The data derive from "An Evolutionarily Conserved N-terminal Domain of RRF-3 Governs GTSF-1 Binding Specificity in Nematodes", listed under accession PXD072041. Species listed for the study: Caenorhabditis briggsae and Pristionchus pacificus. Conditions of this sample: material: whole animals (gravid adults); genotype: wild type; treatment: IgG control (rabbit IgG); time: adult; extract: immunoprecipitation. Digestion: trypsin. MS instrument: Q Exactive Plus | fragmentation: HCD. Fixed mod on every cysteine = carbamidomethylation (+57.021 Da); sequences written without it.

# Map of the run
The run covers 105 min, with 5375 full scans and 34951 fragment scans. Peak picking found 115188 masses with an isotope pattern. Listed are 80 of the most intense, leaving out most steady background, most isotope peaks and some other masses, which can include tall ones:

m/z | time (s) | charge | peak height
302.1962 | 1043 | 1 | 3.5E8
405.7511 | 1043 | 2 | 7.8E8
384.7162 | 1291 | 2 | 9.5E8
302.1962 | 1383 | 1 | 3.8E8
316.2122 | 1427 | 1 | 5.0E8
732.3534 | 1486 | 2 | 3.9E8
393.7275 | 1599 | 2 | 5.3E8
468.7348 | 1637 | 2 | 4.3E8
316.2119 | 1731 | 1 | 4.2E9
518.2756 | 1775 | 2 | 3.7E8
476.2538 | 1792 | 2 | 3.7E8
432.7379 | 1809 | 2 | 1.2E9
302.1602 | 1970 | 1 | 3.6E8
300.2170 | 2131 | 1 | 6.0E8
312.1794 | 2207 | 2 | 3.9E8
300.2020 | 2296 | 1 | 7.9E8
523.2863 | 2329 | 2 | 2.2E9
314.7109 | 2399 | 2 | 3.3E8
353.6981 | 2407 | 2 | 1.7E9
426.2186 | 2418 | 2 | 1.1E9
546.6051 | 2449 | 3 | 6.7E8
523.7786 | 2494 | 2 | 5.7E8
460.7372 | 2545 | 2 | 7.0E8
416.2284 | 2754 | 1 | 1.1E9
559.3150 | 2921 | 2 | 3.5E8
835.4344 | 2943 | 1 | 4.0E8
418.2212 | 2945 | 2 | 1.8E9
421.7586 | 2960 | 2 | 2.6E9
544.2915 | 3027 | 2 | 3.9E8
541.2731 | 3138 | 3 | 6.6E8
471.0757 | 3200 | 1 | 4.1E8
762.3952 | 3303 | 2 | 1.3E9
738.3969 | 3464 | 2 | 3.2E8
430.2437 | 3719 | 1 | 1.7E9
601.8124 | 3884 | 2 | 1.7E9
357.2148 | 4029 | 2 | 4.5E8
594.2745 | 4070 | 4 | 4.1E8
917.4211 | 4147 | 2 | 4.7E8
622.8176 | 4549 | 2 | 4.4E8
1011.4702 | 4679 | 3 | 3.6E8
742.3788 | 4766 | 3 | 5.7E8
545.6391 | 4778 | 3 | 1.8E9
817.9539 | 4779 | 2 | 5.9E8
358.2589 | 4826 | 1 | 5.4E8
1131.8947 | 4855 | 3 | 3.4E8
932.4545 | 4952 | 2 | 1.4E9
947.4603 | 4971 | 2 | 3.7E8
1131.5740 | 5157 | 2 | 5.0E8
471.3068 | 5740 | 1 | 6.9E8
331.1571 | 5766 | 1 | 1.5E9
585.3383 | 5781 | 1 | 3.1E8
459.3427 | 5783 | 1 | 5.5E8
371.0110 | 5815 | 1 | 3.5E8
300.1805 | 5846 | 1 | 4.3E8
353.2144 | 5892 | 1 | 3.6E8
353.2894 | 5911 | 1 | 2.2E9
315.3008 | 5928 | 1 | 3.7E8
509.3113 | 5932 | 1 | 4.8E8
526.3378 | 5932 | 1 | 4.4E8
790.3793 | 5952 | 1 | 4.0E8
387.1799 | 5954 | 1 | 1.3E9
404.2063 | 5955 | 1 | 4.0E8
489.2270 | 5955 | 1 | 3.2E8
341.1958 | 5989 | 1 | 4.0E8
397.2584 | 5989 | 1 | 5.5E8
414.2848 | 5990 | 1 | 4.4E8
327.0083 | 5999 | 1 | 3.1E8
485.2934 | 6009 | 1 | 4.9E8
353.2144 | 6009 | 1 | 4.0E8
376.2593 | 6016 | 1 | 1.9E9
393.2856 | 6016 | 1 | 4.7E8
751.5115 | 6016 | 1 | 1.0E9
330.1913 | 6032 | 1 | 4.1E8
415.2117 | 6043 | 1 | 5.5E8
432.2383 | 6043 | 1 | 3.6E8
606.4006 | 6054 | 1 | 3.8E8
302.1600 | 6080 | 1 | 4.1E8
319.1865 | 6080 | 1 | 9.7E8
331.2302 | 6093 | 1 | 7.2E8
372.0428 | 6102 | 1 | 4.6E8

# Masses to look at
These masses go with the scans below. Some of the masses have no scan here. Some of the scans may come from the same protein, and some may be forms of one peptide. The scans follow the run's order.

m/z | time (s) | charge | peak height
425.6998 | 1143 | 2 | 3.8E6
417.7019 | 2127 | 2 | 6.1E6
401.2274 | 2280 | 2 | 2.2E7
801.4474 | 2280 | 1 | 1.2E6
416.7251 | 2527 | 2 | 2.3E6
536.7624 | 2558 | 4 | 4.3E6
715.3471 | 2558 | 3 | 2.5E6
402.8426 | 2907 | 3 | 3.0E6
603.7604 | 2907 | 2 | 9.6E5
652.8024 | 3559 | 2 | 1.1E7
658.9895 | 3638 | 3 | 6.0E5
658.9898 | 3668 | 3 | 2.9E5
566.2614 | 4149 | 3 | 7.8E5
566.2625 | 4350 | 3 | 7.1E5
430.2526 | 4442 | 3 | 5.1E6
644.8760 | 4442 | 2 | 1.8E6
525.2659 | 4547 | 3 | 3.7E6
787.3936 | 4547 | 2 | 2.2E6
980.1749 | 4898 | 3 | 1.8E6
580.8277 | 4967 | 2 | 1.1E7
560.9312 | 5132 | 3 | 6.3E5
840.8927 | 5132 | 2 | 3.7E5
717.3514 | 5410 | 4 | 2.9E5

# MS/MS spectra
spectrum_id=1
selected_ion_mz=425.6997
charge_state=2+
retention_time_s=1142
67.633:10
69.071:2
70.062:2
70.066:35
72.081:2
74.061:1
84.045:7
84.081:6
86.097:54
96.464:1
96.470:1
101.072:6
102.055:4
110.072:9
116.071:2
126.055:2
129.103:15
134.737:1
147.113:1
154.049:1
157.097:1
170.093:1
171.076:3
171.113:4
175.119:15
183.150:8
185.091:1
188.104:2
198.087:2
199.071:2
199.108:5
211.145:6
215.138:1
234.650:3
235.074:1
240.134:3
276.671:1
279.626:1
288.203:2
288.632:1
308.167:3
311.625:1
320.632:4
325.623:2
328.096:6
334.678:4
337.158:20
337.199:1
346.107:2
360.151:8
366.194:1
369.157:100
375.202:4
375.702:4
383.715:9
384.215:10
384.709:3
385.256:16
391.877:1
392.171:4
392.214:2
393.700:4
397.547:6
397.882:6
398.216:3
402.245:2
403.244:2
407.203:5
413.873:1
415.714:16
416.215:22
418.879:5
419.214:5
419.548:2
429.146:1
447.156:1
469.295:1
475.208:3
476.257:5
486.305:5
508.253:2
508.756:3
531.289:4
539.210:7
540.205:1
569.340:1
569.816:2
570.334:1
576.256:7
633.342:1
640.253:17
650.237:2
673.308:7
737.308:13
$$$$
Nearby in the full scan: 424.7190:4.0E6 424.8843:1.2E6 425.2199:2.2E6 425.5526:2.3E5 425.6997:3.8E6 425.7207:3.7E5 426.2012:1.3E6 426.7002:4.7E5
Call: IPTM(ox)GCR
ID confidence: 90%
Peaks accounted for: 369.157 -> y6^2; 86.097 -> Imm-L/I; 70.066 -> Imm-P; 337.158 -> y6-CH4SO^2; 640.253 -> y5; 175.119 -> y1; 737.308 -> y6; 360.151 -> y6-H2O^2; 183.150 -> a2; 539.210 -> y4; 673.308 -> y6-CH4SO; 576.256 -> y5-CH4SO; 211.145 -> b2; 199.108 -> PT internal; 393.700 -> parent-CH4SO^2; 320.632 -> y5^2; 392.171 -> y3; 171.113 -> PT-CO internal; 475.208 -> y4-CH4SO; 74.061 -> Imm-T; 288.632 -> y5-CH4SO^2; 311.625 -> y5-H2O^2

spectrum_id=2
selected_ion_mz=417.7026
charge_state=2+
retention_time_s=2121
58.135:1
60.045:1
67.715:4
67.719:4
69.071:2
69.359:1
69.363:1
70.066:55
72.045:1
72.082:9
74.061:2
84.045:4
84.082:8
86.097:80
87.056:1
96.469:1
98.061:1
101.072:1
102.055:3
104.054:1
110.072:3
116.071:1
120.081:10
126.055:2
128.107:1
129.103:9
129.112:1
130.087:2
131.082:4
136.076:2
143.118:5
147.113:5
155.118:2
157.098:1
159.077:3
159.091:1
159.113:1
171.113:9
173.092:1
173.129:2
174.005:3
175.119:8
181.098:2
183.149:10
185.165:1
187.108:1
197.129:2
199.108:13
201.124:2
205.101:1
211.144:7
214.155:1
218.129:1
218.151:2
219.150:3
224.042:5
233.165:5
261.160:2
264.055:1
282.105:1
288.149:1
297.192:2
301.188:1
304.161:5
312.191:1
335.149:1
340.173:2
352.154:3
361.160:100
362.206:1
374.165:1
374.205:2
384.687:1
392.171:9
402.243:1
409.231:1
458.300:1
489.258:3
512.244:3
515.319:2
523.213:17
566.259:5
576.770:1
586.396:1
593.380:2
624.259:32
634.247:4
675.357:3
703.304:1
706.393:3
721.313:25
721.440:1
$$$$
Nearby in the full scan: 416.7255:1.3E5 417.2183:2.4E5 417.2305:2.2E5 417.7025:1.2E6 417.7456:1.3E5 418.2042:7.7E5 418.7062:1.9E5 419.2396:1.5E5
Compared with scan 1, the neutral mass is about 15.99 Da lighter. Shared peaks include scan 1's b2, y1 and y3. Shifted by that mass, divided by the ion's charge: that scan's y4 to 523.213, y5 to 624.259, y6 to 721.313, y6^2 to 361.160.
Call: IPTMGCR
ID confidence: 99%
Peaks accounted for: 361.160 -> y6^2; 86.097 -> Imm-L/I; 70.066 -> Imm-P; 624.259 -> y5; 721.313 -> y6; 523.213 -> y4; 199.108 -> PT internal; 183.149 -> a2; 171.113 -> PT-CO internal; 392.171 -> y3; 175.119 -> y1; 211.144 -> b2; 352.154 -> y6-H2O^2; 74.061 -> Imm-T; 181.098 -> PT-H2O internal; 703.304 -> y6-H2O; 104.054 -> Imm-M; 312.191 -> b3; 335.149 -> y2; 129.112 -> Imm-R

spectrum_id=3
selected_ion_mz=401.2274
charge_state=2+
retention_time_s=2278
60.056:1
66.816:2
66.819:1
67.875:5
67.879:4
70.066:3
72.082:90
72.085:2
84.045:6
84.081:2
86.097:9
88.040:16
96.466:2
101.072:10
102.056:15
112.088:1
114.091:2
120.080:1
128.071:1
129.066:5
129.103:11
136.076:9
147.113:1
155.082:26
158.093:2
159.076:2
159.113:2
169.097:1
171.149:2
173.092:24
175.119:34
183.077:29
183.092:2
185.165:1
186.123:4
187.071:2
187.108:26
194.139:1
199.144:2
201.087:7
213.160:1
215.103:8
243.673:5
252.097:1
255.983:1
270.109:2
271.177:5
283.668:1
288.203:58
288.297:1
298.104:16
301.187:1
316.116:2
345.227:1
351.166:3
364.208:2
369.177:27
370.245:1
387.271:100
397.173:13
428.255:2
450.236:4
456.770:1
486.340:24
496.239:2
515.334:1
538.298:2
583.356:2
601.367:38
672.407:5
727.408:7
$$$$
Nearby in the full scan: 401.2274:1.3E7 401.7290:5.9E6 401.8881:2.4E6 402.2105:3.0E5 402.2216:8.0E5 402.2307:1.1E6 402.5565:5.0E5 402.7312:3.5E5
Call: EADVVLR
ID confidence: 99%
Peaks accounted for: 387.271 -> y3; 72.082 -> Imm-V; 288.203 -> y2; 601.367 -> y5; 175.119 -> y1; 183.077 -> b2-H2O; 187.108 -> DV-CO internal; 486.340 -> y4; 173.092 -> a2; 298.104 -> b3-H2O; 88.040 -> Imm-D; 102.056 -> a1; 397.173 -> b4-H2O; 86.097 -> Imm-L/I; 215.103 -> DV internal; 201.087 -> b2; 84.045 -> Imm-E-H2O; 672.407 -> y6; 271.177 -> y2-NH3; 243.673 -> y4^2; 496.239 -> b5-H2O; 316.116 -> b3; 187.071 -> AD internal; 171.149 -> VV-CO internal; 583.356 -> y5-H2O; 199.144 -> VV internal; 158.093 -> y1-NH3; 159.076 -> AD-CO internal; 185.165 -> VL-CO internal; 301.187 -> y5^2; 213.160 -> VL internal; 370.245 -> y3-NH3; 112.088 -> Imm-R-NH3

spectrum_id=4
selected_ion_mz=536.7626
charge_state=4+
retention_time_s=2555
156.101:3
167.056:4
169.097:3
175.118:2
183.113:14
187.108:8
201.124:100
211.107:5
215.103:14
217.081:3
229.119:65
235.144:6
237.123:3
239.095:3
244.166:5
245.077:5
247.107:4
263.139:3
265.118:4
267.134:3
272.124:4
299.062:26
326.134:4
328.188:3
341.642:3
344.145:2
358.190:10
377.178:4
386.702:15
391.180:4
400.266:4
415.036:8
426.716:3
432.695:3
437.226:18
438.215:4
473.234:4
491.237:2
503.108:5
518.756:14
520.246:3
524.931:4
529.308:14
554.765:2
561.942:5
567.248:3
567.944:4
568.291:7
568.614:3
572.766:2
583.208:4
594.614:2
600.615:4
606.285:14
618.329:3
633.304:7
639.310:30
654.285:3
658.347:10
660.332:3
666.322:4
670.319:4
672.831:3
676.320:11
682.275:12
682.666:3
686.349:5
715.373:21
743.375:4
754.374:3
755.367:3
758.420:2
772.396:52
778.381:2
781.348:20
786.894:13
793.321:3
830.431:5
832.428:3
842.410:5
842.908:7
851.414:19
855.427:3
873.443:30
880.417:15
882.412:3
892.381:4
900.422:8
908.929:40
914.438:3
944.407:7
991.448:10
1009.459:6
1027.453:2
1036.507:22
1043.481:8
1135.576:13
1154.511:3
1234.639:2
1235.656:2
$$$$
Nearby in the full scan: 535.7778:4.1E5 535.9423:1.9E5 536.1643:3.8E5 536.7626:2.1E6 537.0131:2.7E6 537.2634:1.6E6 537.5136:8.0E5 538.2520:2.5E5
Call: VEVDESNHVVYTGGEERPK
ID confidence: 99%
Peaks accounted for: 201.124 -> a2; 229.119 -> b2; 772.396 -> y7; 908.929 -> y16^2; 873.443 -> y8; 639.310 -> y17^3; 1036.507 -> y9; 715.373 -> y6; 851.414 -> y15^2; 437.226 -> y8^2; 386.702 -> y7^2; 606.285 -> y16^3; 518.756 -> y9^2; 529.308 -> y4; 215.103 -> VD internal; 1135.576 -> y10; 786.894 -> y14^2; 658.347 -> y5; 991.448 -> b9-H2O; 358.190 -> y6^2; 900.422 -> y16-NH3^2; 187.108 -> VD-CO internal; 568.291 -> y10^2; 842.908 -> y15-NH3^2; 235.144 -> VY-CO internal; 1009.459 -> b9; 842.410 -> y15-H2O^2; 245.077 -> DE internal; 211.107 -> b2-H2O; 686.349 -> y12^2; 244.166 -> y2; 892.381 -> b8-H2O; 524.931 -> y14^3; 326.134 -> EVD-H2O internal; 247.107 -> YT-H2O internal; 265.118 -> YT internal; 743.375 -> y13^2; 400.266 -> y3; 567.944 -> y15^3; 237.123 -> YT-CO internal; 263.139 -> VY internal; 217.081 -> ES internal; 755.367 -> y7-NH3; 328.188 -> b3; 855.427 -> y8-H2O; 344.145 -> EVD internal; 778.381 -> y14-NH3^2; 554.765 -> b10^2; 1234.639 -> y11

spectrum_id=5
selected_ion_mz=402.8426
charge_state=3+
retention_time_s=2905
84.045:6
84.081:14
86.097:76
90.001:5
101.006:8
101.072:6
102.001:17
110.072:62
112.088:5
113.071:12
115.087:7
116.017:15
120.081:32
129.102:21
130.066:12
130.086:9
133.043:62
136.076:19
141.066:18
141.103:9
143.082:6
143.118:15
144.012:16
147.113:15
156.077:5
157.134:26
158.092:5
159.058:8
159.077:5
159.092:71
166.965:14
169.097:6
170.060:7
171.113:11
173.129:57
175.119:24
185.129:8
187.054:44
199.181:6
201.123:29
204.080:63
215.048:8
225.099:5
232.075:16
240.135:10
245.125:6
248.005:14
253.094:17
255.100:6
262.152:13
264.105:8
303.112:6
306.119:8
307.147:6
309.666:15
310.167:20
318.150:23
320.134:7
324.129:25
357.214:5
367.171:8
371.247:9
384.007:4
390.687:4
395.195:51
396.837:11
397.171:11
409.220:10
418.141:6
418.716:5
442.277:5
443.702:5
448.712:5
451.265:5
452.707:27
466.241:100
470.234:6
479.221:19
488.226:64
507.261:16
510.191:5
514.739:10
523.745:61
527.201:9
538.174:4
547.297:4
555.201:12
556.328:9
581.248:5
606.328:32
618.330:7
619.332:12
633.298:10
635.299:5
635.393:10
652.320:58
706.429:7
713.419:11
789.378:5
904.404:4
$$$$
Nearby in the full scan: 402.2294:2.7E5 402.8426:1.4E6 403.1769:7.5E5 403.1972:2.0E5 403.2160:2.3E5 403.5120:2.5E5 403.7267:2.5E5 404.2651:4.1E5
Call: CAADHWGFSR
ID confidence: 99%
Peaks accounted for: 466.241 -> y4; 159.092 -> Imm-W; 488.226 -> y8^2; 204.080 -> a2; 110.072 -> Imm-H; 133.043 -> a1; 523.745 -> y9^2; 652.320 -> y5; 395.195 -> y6^2; 120.081 -> Imm-F; 452.707 -> y7^2; 324.129 -> ADH internal; 175.119 -> y1; 318.150 -> y5-NH3^2; 479.221 -> y8-H2O^2; 253.094 -> DH internal; 232.075 -> b2; 262.152 -> y2; 555.201 -> b5; 397.171 -> parent-NH3^3; 396.837 -> parent-H2O^3; 409.220 -> y3; 514.739 -> y9-H2O^2; 527.201 -> a5; 115.087 -> AA-CO internal; 143.082 -> AA internal; 418.141 -> b4; 245.125 -> y2-NH3; 303.112 -> b3; 158.092 -> y1-NH3; 789.378 -> y6; 443.702 -> y7-H2O^2; 225.099 -> DH-CO internal; 112.088 -> Imm-R-NH3; 635.299 -> y5-NH3; 904.404 -> y7

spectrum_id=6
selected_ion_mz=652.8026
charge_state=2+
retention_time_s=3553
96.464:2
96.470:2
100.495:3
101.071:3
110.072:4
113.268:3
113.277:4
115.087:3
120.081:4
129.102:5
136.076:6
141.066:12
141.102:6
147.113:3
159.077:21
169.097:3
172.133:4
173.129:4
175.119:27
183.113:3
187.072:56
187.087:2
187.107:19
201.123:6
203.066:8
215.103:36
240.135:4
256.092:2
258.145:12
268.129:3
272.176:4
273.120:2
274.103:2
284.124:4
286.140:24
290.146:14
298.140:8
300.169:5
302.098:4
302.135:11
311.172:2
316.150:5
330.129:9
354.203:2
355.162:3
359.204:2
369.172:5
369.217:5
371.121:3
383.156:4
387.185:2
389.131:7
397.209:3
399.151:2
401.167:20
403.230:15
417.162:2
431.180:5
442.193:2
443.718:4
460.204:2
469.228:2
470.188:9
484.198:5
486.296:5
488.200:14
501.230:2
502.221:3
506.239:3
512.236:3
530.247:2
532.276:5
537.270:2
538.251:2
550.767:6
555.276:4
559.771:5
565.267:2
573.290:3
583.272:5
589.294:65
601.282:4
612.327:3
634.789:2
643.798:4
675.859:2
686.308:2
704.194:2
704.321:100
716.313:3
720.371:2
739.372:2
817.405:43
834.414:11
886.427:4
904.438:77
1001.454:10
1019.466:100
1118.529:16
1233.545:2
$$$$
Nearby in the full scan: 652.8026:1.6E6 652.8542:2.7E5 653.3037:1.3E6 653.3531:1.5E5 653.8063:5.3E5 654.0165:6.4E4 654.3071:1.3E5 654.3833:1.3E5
Call: ADVDSLDGEIDR
ID confidence: 99%
Peaks accounted for: 1019.466 -> y9; 704.321 -> y6; 904.438 -> y8; 589.294 -> y5; 187.072 -> b2; 817.405 -> y7; 215.103 -> DV internal; 175.119 -> y1; 286.140 -> b3; 159.077 -> a2; 401.167 -> b4; 187.107 -> DV-CO internal; 1118.529 -> y10; 403.230 -> y3; 290.146 -> y2; 488.200 -> b5; 258.145 -> a3; 302.135 -> VDS internal; 1001.454 -> y9-H2O; 330.129 -> DVD internal; 470.188 -> b5-H2O; 203.066 -> DS internal; 298.140 -> DSL-H2O internal; 201.123 -> SL internal; 550.767 -> y10-H2O^2; 532.276 -> y4; 583.272 -> b6-H2O; 316.150 -> DSL internal; 431.180 -> DSLD internal; 559.771 -> y10^2; 601.282 -> b6; 284.124 -> VDS-H2O internal; 886.427 -> y8-H2O; 173.129 -> SL-CO internal; 643.798 -> parent-H2O^2; 302.098 -> DGE internal; 443.718 -> y8-H2O^2; 383.156 -> b4-H2O; 573.290 -> a6; 716.313 -> b7; 268.129 -> b3-H2O; 183.113 -> SL-H2O internal; 417.162 -> DVDS internal; 686.308 -> y6-H2O; 501.230 -> y9-H2O^2; 460.204 -> a5; 273.120 -> y2-NH3

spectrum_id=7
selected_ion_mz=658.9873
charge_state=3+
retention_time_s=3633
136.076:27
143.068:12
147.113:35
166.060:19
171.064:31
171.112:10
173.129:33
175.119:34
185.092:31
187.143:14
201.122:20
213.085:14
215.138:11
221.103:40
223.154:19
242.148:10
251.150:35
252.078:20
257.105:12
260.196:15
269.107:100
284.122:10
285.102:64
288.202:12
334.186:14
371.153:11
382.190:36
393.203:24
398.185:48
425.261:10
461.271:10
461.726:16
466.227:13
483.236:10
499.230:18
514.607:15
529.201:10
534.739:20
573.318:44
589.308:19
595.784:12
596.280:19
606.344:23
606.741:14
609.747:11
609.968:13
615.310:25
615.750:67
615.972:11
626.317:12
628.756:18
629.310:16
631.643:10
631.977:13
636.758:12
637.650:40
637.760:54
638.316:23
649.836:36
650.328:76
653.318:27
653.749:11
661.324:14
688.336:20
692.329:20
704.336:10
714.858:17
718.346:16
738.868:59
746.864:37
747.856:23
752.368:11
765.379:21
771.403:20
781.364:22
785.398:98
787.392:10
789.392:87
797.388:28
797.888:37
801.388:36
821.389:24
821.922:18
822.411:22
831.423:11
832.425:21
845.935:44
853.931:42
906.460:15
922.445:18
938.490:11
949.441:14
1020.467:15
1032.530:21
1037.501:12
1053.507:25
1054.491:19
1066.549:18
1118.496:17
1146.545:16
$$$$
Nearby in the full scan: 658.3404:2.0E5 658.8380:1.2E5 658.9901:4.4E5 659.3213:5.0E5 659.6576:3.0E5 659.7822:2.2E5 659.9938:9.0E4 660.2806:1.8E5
Call: MHITP(ox)ESLQHPN(deam)GLPMR
ID confidence: 60%
Not ruled out: M(ox)HITPESLQHPN(deam)GLPMR (40%)
The site of the modification is ambiguous.
Peaks accounted for (first sequence): 269.107 -> b2; 785.398 -> y7; 573.318 -> y5; 853.931 -> y15^2; 746.864 -> y13^2; 797.888 -> y14^2 M+1; 382.190 -> b3; 175.119 -> y1; 797.388 -> y14^2; 653.318 -> parent-NH3^3; 615.310 -> y16^3; 1053.507 -> b9; 393.203 -> y7^2; 688.336 -> y6; 596.280 -> b5; 922.445 -> y8; 461.726 -> y8^2; 595.784 -> b10^2; 483.236 -> b4

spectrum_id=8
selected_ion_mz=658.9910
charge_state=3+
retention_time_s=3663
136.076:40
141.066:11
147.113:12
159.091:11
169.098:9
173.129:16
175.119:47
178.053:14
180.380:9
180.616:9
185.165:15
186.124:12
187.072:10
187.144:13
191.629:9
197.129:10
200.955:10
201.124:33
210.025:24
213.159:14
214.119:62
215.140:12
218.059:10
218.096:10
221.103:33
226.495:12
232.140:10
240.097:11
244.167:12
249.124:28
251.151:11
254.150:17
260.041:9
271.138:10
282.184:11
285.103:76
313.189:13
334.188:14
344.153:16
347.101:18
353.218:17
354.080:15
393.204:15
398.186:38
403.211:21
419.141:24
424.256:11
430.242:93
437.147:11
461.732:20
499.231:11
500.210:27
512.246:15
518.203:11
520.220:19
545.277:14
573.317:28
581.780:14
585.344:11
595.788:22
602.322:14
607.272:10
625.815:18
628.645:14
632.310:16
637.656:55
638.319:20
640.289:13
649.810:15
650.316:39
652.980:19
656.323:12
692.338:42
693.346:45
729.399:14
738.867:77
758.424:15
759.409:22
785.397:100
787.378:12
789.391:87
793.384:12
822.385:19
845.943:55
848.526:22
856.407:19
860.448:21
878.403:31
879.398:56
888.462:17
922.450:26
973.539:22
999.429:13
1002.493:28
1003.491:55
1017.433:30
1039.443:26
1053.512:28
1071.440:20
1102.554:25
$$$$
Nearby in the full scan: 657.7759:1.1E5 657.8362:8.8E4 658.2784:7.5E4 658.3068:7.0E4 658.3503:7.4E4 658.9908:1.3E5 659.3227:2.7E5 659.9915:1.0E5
Call: M(ox)HITPESLQHPN(deam)GLPMR
ID confidence: 95%
Peaks accounted for: 785.397 -> y7; 789.391 -> y14^2; 738.867 -> y13^2; 285.103 -> b2; 637.656 -> parent-CH4SO^3; 845.943 -> y15^2; 175.119 -> y1; 692.338 -> PESLQH internal; 398.186 -> b3; 221.103 -> b2-CH4SO; 1053.512 -> b9; 573.317 -> y5; 922.450 -> y8; 595.788 -> b10^2; 403.211 -> y3; 461.732 -> y8^2; 652.980 -> parent-H2O^3; 625.815 -> y11^2; 393.204 -> y7^2; 334.188 -> b3-CH4SO; 499.231 -> b4

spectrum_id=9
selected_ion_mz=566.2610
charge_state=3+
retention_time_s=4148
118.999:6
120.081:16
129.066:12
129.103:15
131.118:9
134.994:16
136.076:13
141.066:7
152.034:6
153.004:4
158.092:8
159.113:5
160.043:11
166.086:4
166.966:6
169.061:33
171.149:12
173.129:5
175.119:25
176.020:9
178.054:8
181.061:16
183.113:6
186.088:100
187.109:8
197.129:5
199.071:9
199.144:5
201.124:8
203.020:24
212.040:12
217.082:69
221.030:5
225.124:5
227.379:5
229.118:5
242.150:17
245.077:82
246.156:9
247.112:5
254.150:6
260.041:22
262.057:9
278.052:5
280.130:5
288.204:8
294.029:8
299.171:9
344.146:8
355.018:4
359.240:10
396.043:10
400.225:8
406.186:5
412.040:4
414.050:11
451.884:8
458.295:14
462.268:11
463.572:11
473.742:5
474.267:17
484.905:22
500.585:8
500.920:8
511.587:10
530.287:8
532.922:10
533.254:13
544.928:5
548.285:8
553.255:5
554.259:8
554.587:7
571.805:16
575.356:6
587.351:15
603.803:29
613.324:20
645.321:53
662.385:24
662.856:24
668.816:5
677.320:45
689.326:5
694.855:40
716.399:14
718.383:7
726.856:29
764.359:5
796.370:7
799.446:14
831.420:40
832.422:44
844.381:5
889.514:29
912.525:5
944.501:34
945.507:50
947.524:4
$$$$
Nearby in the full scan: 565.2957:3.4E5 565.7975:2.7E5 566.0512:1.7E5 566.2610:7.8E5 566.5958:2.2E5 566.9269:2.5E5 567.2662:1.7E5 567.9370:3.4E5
Call: DEVM(ox)MM(diox)LHSLSSIR
ID confidence: 40%
Not ruled out: DEVM(ox)M(diox)MLHSLSSIR (30%); DEVMM(diox)M(ox)LHSLSSIR (15%)
The site of the modification is ambiguous.
Peaks accounted for (first sequence): 245.077 -> b2; 217.082 -> a2; 645.321 -> y11-CH4SO^2; 677.320 -> y11^2; 694.855 -> y12-CH4SO^2; 726.856 -> y12^2; 603.803 -> y10^2; 175.119 -> y1; 662.385 -> y6; 484.905 -> y12^3; 799.446 -> y7; 462.268 -> y4; 288.204 -> y2; 344.146 -> b3; 158.092 -> y1-NH3; 400.225 -> y7^2; 451.884 -> y11^3; 575.356 -> y5; 912.525 -> y8; 544.928 -> parent-CH4SO^3

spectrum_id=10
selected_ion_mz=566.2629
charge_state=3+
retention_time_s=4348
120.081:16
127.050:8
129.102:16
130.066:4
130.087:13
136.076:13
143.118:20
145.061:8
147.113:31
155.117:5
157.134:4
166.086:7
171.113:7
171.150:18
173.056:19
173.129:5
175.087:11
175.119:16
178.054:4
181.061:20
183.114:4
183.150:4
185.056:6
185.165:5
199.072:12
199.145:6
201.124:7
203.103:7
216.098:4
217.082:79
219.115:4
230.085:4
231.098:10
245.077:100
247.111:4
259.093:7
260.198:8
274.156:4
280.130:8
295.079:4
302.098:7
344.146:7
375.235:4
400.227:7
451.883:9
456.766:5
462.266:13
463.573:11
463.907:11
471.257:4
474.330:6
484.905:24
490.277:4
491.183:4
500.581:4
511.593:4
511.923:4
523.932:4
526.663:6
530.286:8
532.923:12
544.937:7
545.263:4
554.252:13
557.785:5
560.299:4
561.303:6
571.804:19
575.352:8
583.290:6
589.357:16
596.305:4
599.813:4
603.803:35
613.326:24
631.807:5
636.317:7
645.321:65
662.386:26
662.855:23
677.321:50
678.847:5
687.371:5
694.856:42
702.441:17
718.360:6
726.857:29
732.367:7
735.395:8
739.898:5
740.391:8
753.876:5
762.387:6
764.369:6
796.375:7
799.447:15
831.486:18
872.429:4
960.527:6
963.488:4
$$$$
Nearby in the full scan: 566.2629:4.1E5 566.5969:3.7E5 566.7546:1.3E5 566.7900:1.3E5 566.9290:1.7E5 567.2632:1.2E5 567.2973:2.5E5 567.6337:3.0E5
Call: DEVM(ox)MM(diox)LHSLSSIR
ID confidence: 45%
Not ruled out: DEVM(ox)M(diox)MLHSLSSIR (35%); DEVMM(diox)M(ox)LHSLSSIR (5%)
The site of the modification is ambiguous.
Peaks accounted for (first sequence): 245.077 -> b2; 217.082 -> a2; 645.321 -> y11-CH4SO^2; 677.321 -> y11^2; 694.856 -> y12-CH4SO^2; 603.803 -> y10^2; 726.857 -> y12^2; 662.386 -> y6; 484.905 -> y12^3; 175.119 -> y1; 799.447 -> y7; 462.266 -> y4; 451.883 -> y11^3; 575.352 -> y5; 400.227 -> y7^2; 344.146 -> b3; 456.766 -> y8^2; 491.183 -> b4; 375.235 -> y3

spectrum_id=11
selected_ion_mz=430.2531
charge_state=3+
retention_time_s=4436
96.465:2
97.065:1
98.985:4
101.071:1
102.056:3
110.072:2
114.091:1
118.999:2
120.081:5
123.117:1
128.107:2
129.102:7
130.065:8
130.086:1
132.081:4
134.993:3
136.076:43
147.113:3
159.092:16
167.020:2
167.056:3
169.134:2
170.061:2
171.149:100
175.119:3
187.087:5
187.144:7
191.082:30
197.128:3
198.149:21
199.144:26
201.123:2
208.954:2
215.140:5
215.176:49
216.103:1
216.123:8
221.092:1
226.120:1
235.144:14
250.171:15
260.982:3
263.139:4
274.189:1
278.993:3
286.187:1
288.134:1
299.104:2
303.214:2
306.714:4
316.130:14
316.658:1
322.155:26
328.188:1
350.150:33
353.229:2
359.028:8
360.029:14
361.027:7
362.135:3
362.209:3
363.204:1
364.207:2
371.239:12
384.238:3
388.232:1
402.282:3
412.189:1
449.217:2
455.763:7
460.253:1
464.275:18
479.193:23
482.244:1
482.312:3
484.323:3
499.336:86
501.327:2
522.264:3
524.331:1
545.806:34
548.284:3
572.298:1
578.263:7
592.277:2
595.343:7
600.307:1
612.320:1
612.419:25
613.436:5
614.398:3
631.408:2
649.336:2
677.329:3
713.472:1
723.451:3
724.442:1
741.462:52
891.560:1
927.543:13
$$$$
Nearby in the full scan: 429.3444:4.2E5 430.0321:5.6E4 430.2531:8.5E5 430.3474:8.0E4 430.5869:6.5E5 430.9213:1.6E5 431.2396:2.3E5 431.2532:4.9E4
Call: VVYWEIPVRK
ID confidence: 99%
Peaks accounted for: 171.149 -> a2; 499.336 -> y4; 741.462 -> y6; 136.076 -> Imm-Y; 545.806 -> y8^2; 350.150 -> YW internal; 199.144 -> b2; 322.155 -> YW-CO internal; 612.419 -> y5; 479.193 -> YWE internal; 464.275 -> y7^2; 159.092 -> Imm-W; 250.171 -> y4^2; 316.130 -> WE internal; 235.144 -> VY-CO internal; 927.543 -> y7; 371.239 -> y6^2; 129.102 -> y1-H2O; 595.343 -> y9^2; 455.763 -> y7-NH3^2; 578.263 -> VYWE internal; 263.139 -> VY internal; 306.714 -> y5^2; 677.329 -> b5; 402.282 -> y3; 197.128 -> PV internal; 102.056 -> Imm-E; 362.209 -> b3; 482.312 -> y4-NH3; 548.284 -> b4; 723.451 -> y6-H2O; 147.113 -> y1; 353.229 -> PVR internal; 364.207 -> y8^3; 592.277 -> YWEI internal; 449.217 -> VYW internal; 303.214 -> y2; 649.336 -> a5; 169.134 -> PV-CO internal; 288.134 -> WE-CO internal; 724.442 -> y6-NH3; 286.187 -> y2-NH3; 130.086 -> y1-NH3

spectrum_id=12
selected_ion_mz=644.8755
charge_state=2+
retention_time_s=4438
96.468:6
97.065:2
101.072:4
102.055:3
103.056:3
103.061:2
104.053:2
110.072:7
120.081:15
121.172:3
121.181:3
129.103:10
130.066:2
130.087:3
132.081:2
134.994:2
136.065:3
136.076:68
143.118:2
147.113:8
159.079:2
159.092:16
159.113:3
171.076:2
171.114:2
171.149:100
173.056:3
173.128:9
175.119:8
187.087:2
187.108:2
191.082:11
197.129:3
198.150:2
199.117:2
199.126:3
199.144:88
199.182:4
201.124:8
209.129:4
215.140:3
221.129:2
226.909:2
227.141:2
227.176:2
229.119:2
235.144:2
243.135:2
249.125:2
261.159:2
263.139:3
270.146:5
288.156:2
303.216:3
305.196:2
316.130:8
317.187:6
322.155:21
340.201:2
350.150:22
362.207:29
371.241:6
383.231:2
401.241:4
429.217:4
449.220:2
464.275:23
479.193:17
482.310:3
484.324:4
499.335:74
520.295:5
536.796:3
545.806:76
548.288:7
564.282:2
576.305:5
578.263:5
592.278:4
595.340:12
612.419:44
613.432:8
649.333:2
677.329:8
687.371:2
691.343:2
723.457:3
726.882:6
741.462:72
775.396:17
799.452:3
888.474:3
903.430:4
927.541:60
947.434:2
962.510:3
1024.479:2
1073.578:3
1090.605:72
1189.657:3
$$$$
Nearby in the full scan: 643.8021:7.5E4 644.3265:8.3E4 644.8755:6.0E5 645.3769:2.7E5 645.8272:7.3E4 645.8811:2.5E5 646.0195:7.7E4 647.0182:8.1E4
Same neutral mass as scan 11, in a different charge state and at about the same time. Recurring here: that scan's y2, y4, y5, y6, y7, y7^2, y8^2 and y9^2.
Call: VVYWEIPVRK
ID confidence: 99%
Peaks accounted for: 171.149 -> a2; 199.144 -> b2; 545.806 -> y8^2; 499.335 -> y4; 741.462 -> y6; 1090.605 -> y8; 136.076 -> Imm-Y; 927.541 -> y7; 612.419 -> y5; 362.207 -> b3; 464.275 -> y7^2; 350.150 -> YW internal; 322.155 -> YW-CO internal; 479.193 -> YWE internal; 159.092 -> Imm-W; 595.340 -> y9^2; 129.103 -> y1-H2O; 316.130 -> WE internal; 147.113 -> y1; 677.329 -> b5; 548.288 -> b4; 578.263 -> VYWE internal; 520.295 -> a4; 592.278 -> YWEI internal; 429.217 -> WEI internal; 215.140 -> EI-CO internal; 130.087 -> y1-NH3; 102.055 -> Imm-E; 723.457 -> y6-H2O; 303.216 -> y2; 263.139 -> VY internal; 197.129 -> PV internal; 482.310 -> y4-NH3; 536.796 -> y8-H2O^2; 1073.578 -> y8-NH3; 649.333 -> a5; 243.135 -> EI internal; 235.144 -> VY-CO internal; 449.220 -> VYW internal

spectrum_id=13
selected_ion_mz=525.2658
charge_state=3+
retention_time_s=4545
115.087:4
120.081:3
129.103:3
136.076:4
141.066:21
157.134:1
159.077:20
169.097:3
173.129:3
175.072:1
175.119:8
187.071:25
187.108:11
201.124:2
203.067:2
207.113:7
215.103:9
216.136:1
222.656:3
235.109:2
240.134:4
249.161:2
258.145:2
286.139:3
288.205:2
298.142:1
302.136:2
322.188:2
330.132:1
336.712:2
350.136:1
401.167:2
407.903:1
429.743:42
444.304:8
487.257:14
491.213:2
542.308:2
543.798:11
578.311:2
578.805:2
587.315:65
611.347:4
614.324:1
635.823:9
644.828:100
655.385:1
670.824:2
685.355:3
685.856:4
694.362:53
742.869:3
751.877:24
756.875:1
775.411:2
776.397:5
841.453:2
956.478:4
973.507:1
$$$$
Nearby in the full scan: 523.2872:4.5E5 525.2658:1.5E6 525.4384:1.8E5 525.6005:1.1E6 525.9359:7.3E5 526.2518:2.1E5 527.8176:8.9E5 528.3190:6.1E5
Against scan 6, this peptide measures about 269.18 Da heavier. Recurring here: scan 6's b2, b3, b4 and y1. Moved by the same mass, divided by the ion's charge: scan 6's y6 to 973.507 (y8 here), y10^2 to 694.362 (y12^2 here).
Call: ADVDSLDGEIDRLR
ID confidence: 99%
Peaks accounted for: 644.828 -> y11^2; 587.315 -> y10^2; 694.362 -> y12^2; 429.743 -> y7^2; 187.071 -> b2; 751.877 -> y13^2; 159.077 -> a2; 487.257 -> y8^2; 543.798 -> y9^2; 187.108 -> DV-CO internal; 635.823 -> y11-H2O^2; 215.103 -> DV internal; 444.304 -> y3; 175.119 -> y1; 956.478 -> y8-NH3; 685.856 -> y12-NH3^2; 286.139 -> b3; 222.656 -> y3^2; 742.869 -> y13-H2O^2; 685.355 -> y12-H2O^2; 173.129 -> SL-CO internal; 258.145 -> a3; 841.453 -> y7-NH3; 203.067 -> DS internal; 542.308 -> y4-NH3; 302.136 -> VDS internal; 578.311 -> y10-H2O^2; 336.712 -> y5^2; 288.205 -> y2; 401.167 -> b4; 201.124 -> SL internal; 578.805 -> y10-NH3^2; 330.132 -> DVD internal; 973.507 -> y8; 655.385 -> y5-NH3; 175.072 -> DS-CO internal

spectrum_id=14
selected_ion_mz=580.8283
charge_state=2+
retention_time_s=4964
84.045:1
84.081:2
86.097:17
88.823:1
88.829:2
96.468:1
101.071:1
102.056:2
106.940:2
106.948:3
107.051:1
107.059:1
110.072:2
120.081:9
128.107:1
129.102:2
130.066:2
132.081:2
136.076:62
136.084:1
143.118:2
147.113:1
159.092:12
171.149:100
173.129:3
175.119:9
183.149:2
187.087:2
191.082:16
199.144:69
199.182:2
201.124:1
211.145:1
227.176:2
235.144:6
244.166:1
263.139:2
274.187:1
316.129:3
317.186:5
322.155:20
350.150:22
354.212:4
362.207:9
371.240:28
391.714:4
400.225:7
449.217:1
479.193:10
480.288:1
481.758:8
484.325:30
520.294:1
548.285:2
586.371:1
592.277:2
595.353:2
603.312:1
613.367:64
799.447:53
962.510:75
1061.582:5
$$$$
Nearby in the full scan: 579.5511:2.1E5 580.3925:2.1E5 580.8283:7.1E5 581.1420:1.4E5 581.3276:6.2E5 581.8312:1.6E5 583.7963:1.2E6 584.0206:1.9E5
Relative to scan 12, the neutral mass is about 128.09 Da lighter. The peaks in common include that scan's b2, b3 and b4. Moved by the same mass: that scan's y2 to 175.119 (y1 here), y4 to 371.240 (y3 here), y5 to 484.325 (y4 here), y6 to 613.367 (y5 here), y7 to 799.447 (y6 here).
Call: VVYWEIPVR
ID confidence: 99%
Peaks accounted for: 171.149 -> a2; 962.510 -> y7; 199.144 -> b2; 613.367 -> y5; 136.076 -> Imm-Y; 799.447 -> y6; 484.325 -> y4; 371.240 -> y3; 350.150 -> YW internal; 322.155 -> YW-CO internal; 86.097 -> Imm-L/I; 159.092 -> Imm-W; 479.193 -> YWE internal; 362.207 -> b3; 175.119 -> y1; 481.758 -> y7^2; 400.225 -> y6^2; 235.144 -> VY-CO internal; 1061.582 -> y8; 354.212 -> y3-NH3; 391.714 -> y6-NH3^2; 316.129 -> WE internal; 263.139 -> VY internal; 595.353 -> y5-H2O; 102.056 -> Imm-E; 183.149 -> IP-CO internal; 548.285 -> b4; 592.277 -> YWEI internal; 211.145 -> IP internal; 520.294 -> a4; 84.045 -> Imm-E-H2O; 449.217 -> VYW internal; 274.187 -> y2

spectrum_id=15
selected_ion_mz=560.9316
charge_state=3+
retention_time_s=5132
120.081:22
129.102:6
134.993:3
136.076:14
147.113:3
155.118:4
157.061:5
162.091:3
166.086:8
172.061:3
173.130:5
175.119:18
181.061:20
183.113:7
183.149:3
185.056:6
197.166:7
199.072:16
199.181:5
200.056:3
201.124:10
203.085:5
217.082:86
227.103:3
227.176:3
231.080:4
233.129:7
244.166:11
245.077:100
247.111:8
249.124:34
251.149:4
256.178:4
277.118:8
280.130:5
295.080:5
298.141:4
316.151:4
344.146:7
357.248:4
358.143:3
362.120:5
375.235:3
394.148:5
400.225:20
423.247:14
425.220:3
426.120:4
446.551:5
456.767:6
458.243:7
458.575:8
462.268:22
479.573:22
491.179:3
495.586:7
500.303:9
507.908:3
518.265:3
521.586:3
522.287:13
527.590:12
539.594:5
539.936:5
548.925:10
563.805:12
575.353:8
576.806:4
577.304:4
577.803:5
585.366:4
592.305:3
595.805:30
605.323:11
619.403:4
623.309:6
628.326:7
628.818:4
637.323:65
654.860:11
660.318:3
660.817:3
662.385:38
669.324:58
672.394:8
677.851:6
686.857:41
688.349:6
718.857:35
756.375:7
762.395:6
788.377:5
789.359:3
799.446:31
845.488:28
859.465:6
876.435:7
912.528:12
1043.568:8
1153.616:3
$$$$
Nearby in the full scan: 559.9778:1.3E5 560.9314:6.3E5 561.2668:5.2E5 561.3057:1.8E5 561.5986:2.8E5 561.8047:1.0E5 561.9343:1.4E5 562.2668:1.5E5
Call: DEVM(ox)M(ox)MLHSLSSIR
ID confidence: 99%
Peaks accounted for: 245.077 -> b2; 217.082 -> a2; 637.323 -> y11-CH4SO^2; 669.324 -> y11^2; 686.857 -> y12-CH4SO^2; 662.385 -> y6; 718.857 -> y12^2; 799.446 -> y7; 595.805 -> y10^2; 462.268 -> y4; 479.573 -> y12^3; 400.225 -> y7^2; 175.119 -> y1; 522.287 -> y9^2; 912.528 -> y8; 563.805 -> y10-CH4SO^2; 201.124 -> SL internal; 575.353 -> y5; 1043.568 -> y9; 247.111 -> VM(ox) internal; 183.113 -> SL-H2O internal; 344.146 -> b3; 456.767 -> y8^2; 173.130 -> SL-CO internal; 394.148 -> VM(ox)M(ox) internal; 539.594 -> parent-CH4SO^3; 446.551 -> y11^3; 295.080 -> M(ox)M(ox) internal; 426.120 -> M(ox)M(ox)M internal; 316.151 -> a3; 251.149 -> LH internal; 660.817 -> y11-H2O^2 M+1; 660.318 -> y11-H2O^2; 375.235 -> y3; 491.179 -> b4

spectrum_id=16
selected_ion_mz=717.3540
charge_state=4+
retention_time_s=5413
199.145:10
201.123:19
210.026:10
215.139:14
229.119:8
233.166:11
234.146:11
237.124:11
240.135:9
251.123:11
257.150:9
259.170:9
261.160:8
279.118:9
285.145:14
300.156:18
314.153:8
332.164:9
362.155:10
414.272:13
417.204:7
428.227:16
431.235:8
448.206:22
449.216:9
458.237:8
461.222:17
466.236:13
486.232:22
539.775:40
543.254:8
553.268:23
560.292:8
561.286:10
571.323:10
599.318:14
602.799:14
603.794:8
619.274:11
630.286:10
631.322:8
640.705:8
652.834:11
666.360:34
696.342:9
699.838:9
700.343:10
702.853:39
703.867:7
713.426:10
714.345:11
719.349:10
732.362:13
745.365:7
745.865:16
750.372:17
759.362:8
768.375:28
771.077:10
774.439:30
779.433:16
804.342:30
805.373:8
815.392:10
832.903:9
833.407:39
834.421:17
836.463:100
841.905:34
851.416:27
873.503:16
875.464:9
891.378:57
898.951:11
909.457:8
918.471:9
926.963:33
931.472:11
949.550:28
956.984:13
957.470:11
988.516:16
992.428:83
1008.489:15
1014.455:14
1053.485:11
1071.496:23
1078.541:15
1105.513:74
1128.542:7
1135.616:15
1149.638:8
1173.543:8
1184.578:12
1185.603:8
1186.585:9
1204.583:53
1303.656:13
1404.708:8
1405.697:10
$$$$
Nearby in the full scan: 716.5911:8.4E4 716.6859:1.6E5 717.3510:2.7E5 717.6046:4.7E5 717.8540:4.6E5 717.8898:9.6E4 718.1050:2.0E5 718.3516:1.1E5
Call: EKDYTLTYGLFMTVVLTSSSSDGHSK
ID confidence: 99%
Peaks accounted for: 992.428 -> y10; 1105.513 -> y11; 891.378 -> y9; 1204.583 -> y12; 833.407 -> b7-H2O; 702.853 -> y14^2; 841.905 -> y16^2; 926.963 -> y18^2; 804.342 -> y8; 768.375 -> y15^2; 851.416 -> b7; 1071.496 -> b9; 553.268 -> y11^2; 201.123 -> TV internal; 750.372 -> b6; 988.516 -> b17^2; 428.227 -> y4; 1008.489 -> y19^2; 215.139 -> TL internal; 602.799 -> y12^2; 732.362 -> b6-H2O; 1303.656 -> y13; 1184.578 -> b10; 619.274 -> b5-H2O; 233.166 -> LF-CO internal; 234.146 -> y2; 251.123 -> FM-CO internal; 1053.485 -> b9-H2O; 199.145 -> VV internal; 630.286 -> y6; 240.135 -> b2-H2O; 332.164 -> MTV internal; 279.118 -> FM internal; 1186.585 -> y12-H2O; 832.903 -> y16-H2O^2; 1404.708 -> y14; 543.254 -> y5; 314.153 -> MTV-H2O internal; 759.362 -> y15-H2O^2; 261.160 -> LF internal; 431.235 -> MTVV internal; 417.204 -> b7-H2O^2

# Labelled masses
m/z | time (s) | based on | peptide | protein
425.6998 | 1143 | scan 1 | IPTM(ox)GCR | Uncharacterized protein (A0A8R1YFW3)
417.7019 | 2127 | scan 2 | IPTMGCR | Uncharacterized protein (A0A8R1YFW3)
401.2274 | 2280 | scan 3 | EADVVLR | Uncharacterized protein (A0A8R1YFW3)
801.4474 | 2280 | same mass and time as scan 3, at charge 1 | EADVVLR | Uncharacterized protein (A0A8R1YFW3)
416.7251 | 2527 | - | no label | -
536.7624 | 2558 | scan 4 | VEVDESNHVVYTGGEERPK | Uncharacterized protein (A0A8R1YFW3)
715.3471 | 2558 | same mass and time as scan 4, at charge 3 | VEVDESNHVVYTGGEERPK | Uncharacterized protein (A0A8R1YFW3)
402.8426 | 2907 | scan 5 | CAADHWGFSR | Uncharacterized protein (A0A8R1YFW3)
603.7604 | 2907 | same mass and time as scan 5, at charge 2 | CAADHWGFSR | Uncharacterized protein (A0A8R1YFW3)
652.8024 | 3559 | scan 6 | ADVDSLDGEIDR | Uncharacterized protein (A0A8R1YFW3)
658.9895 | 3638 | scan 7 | MHITP(ox)ESLQHPN(deam)GLPMR (site uncertain) | Uncharacterized protein (A0A8R1YFW3)
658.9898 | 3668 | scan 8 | M(ox)HITPESLQHPN(deam)GLPMR | Uncharacterized protein (A0A8R1YFW3)
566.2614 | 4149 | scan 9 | DEVM(ox)MM(diox)LHSLSSIR (site uncertain) | Uncharacterized protein (A0A8R1YFW3)
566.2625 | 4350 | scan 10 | DEVM(ox)MM(diox)LHSLSSIR (site uncertain) | Uncharacterized protein (A0A8R1YFW3)
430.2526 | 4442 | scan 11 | VVYWEIPVRK | Uncharacterized protein (A0A8R1YFW3)
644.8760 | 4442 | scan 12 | VVYWEIPVRK | Uncharacterized protein (A0A8R1YFW3)
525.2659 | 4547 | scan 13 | ADVDSLDGEIDRLR | Uncharacterized protein (A0A8R1YFW3)
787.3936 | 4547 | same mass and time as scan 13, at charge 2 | ADVDSLDGEIDRLR | Uncharacterized protein (A0A8R1YFW3)
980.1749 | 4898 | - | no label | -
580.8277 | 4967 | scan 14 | VVYWEIPVR | Uncharacterized protein (A0A8R1YFW3)
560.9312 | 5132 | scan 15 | DEVM(ox)M(ox)MLHSLSSIR | Uncharacterized protein (A0A8R1YFW3)
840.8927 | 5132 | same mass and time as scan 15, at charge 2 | DEVM(ox)M(ox)MLHSLSSIR | Uncharacterized protein (A0A8R1YFW3)
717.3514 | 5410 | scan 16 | EKDYTLTYGLFMTVVLTSSSSDGHSK | Uncharacterized protein (A0A8R1YFW3)

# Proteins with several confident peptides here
- Scans 1, 2, 3, 4, 5, 6, 7, 8, 9, 10, 11, 12, 13, 14, 15 and 16: 11 peptides of Uncharacterized protein (WBGene00104946, A0A8R1YFW3, Pristionchus pacificus). These scans cover residues 1635-1696, 1721-1737, 1739-1752, 2015-2024, 2118-2124 and 2135-2148 of its 3682 residues.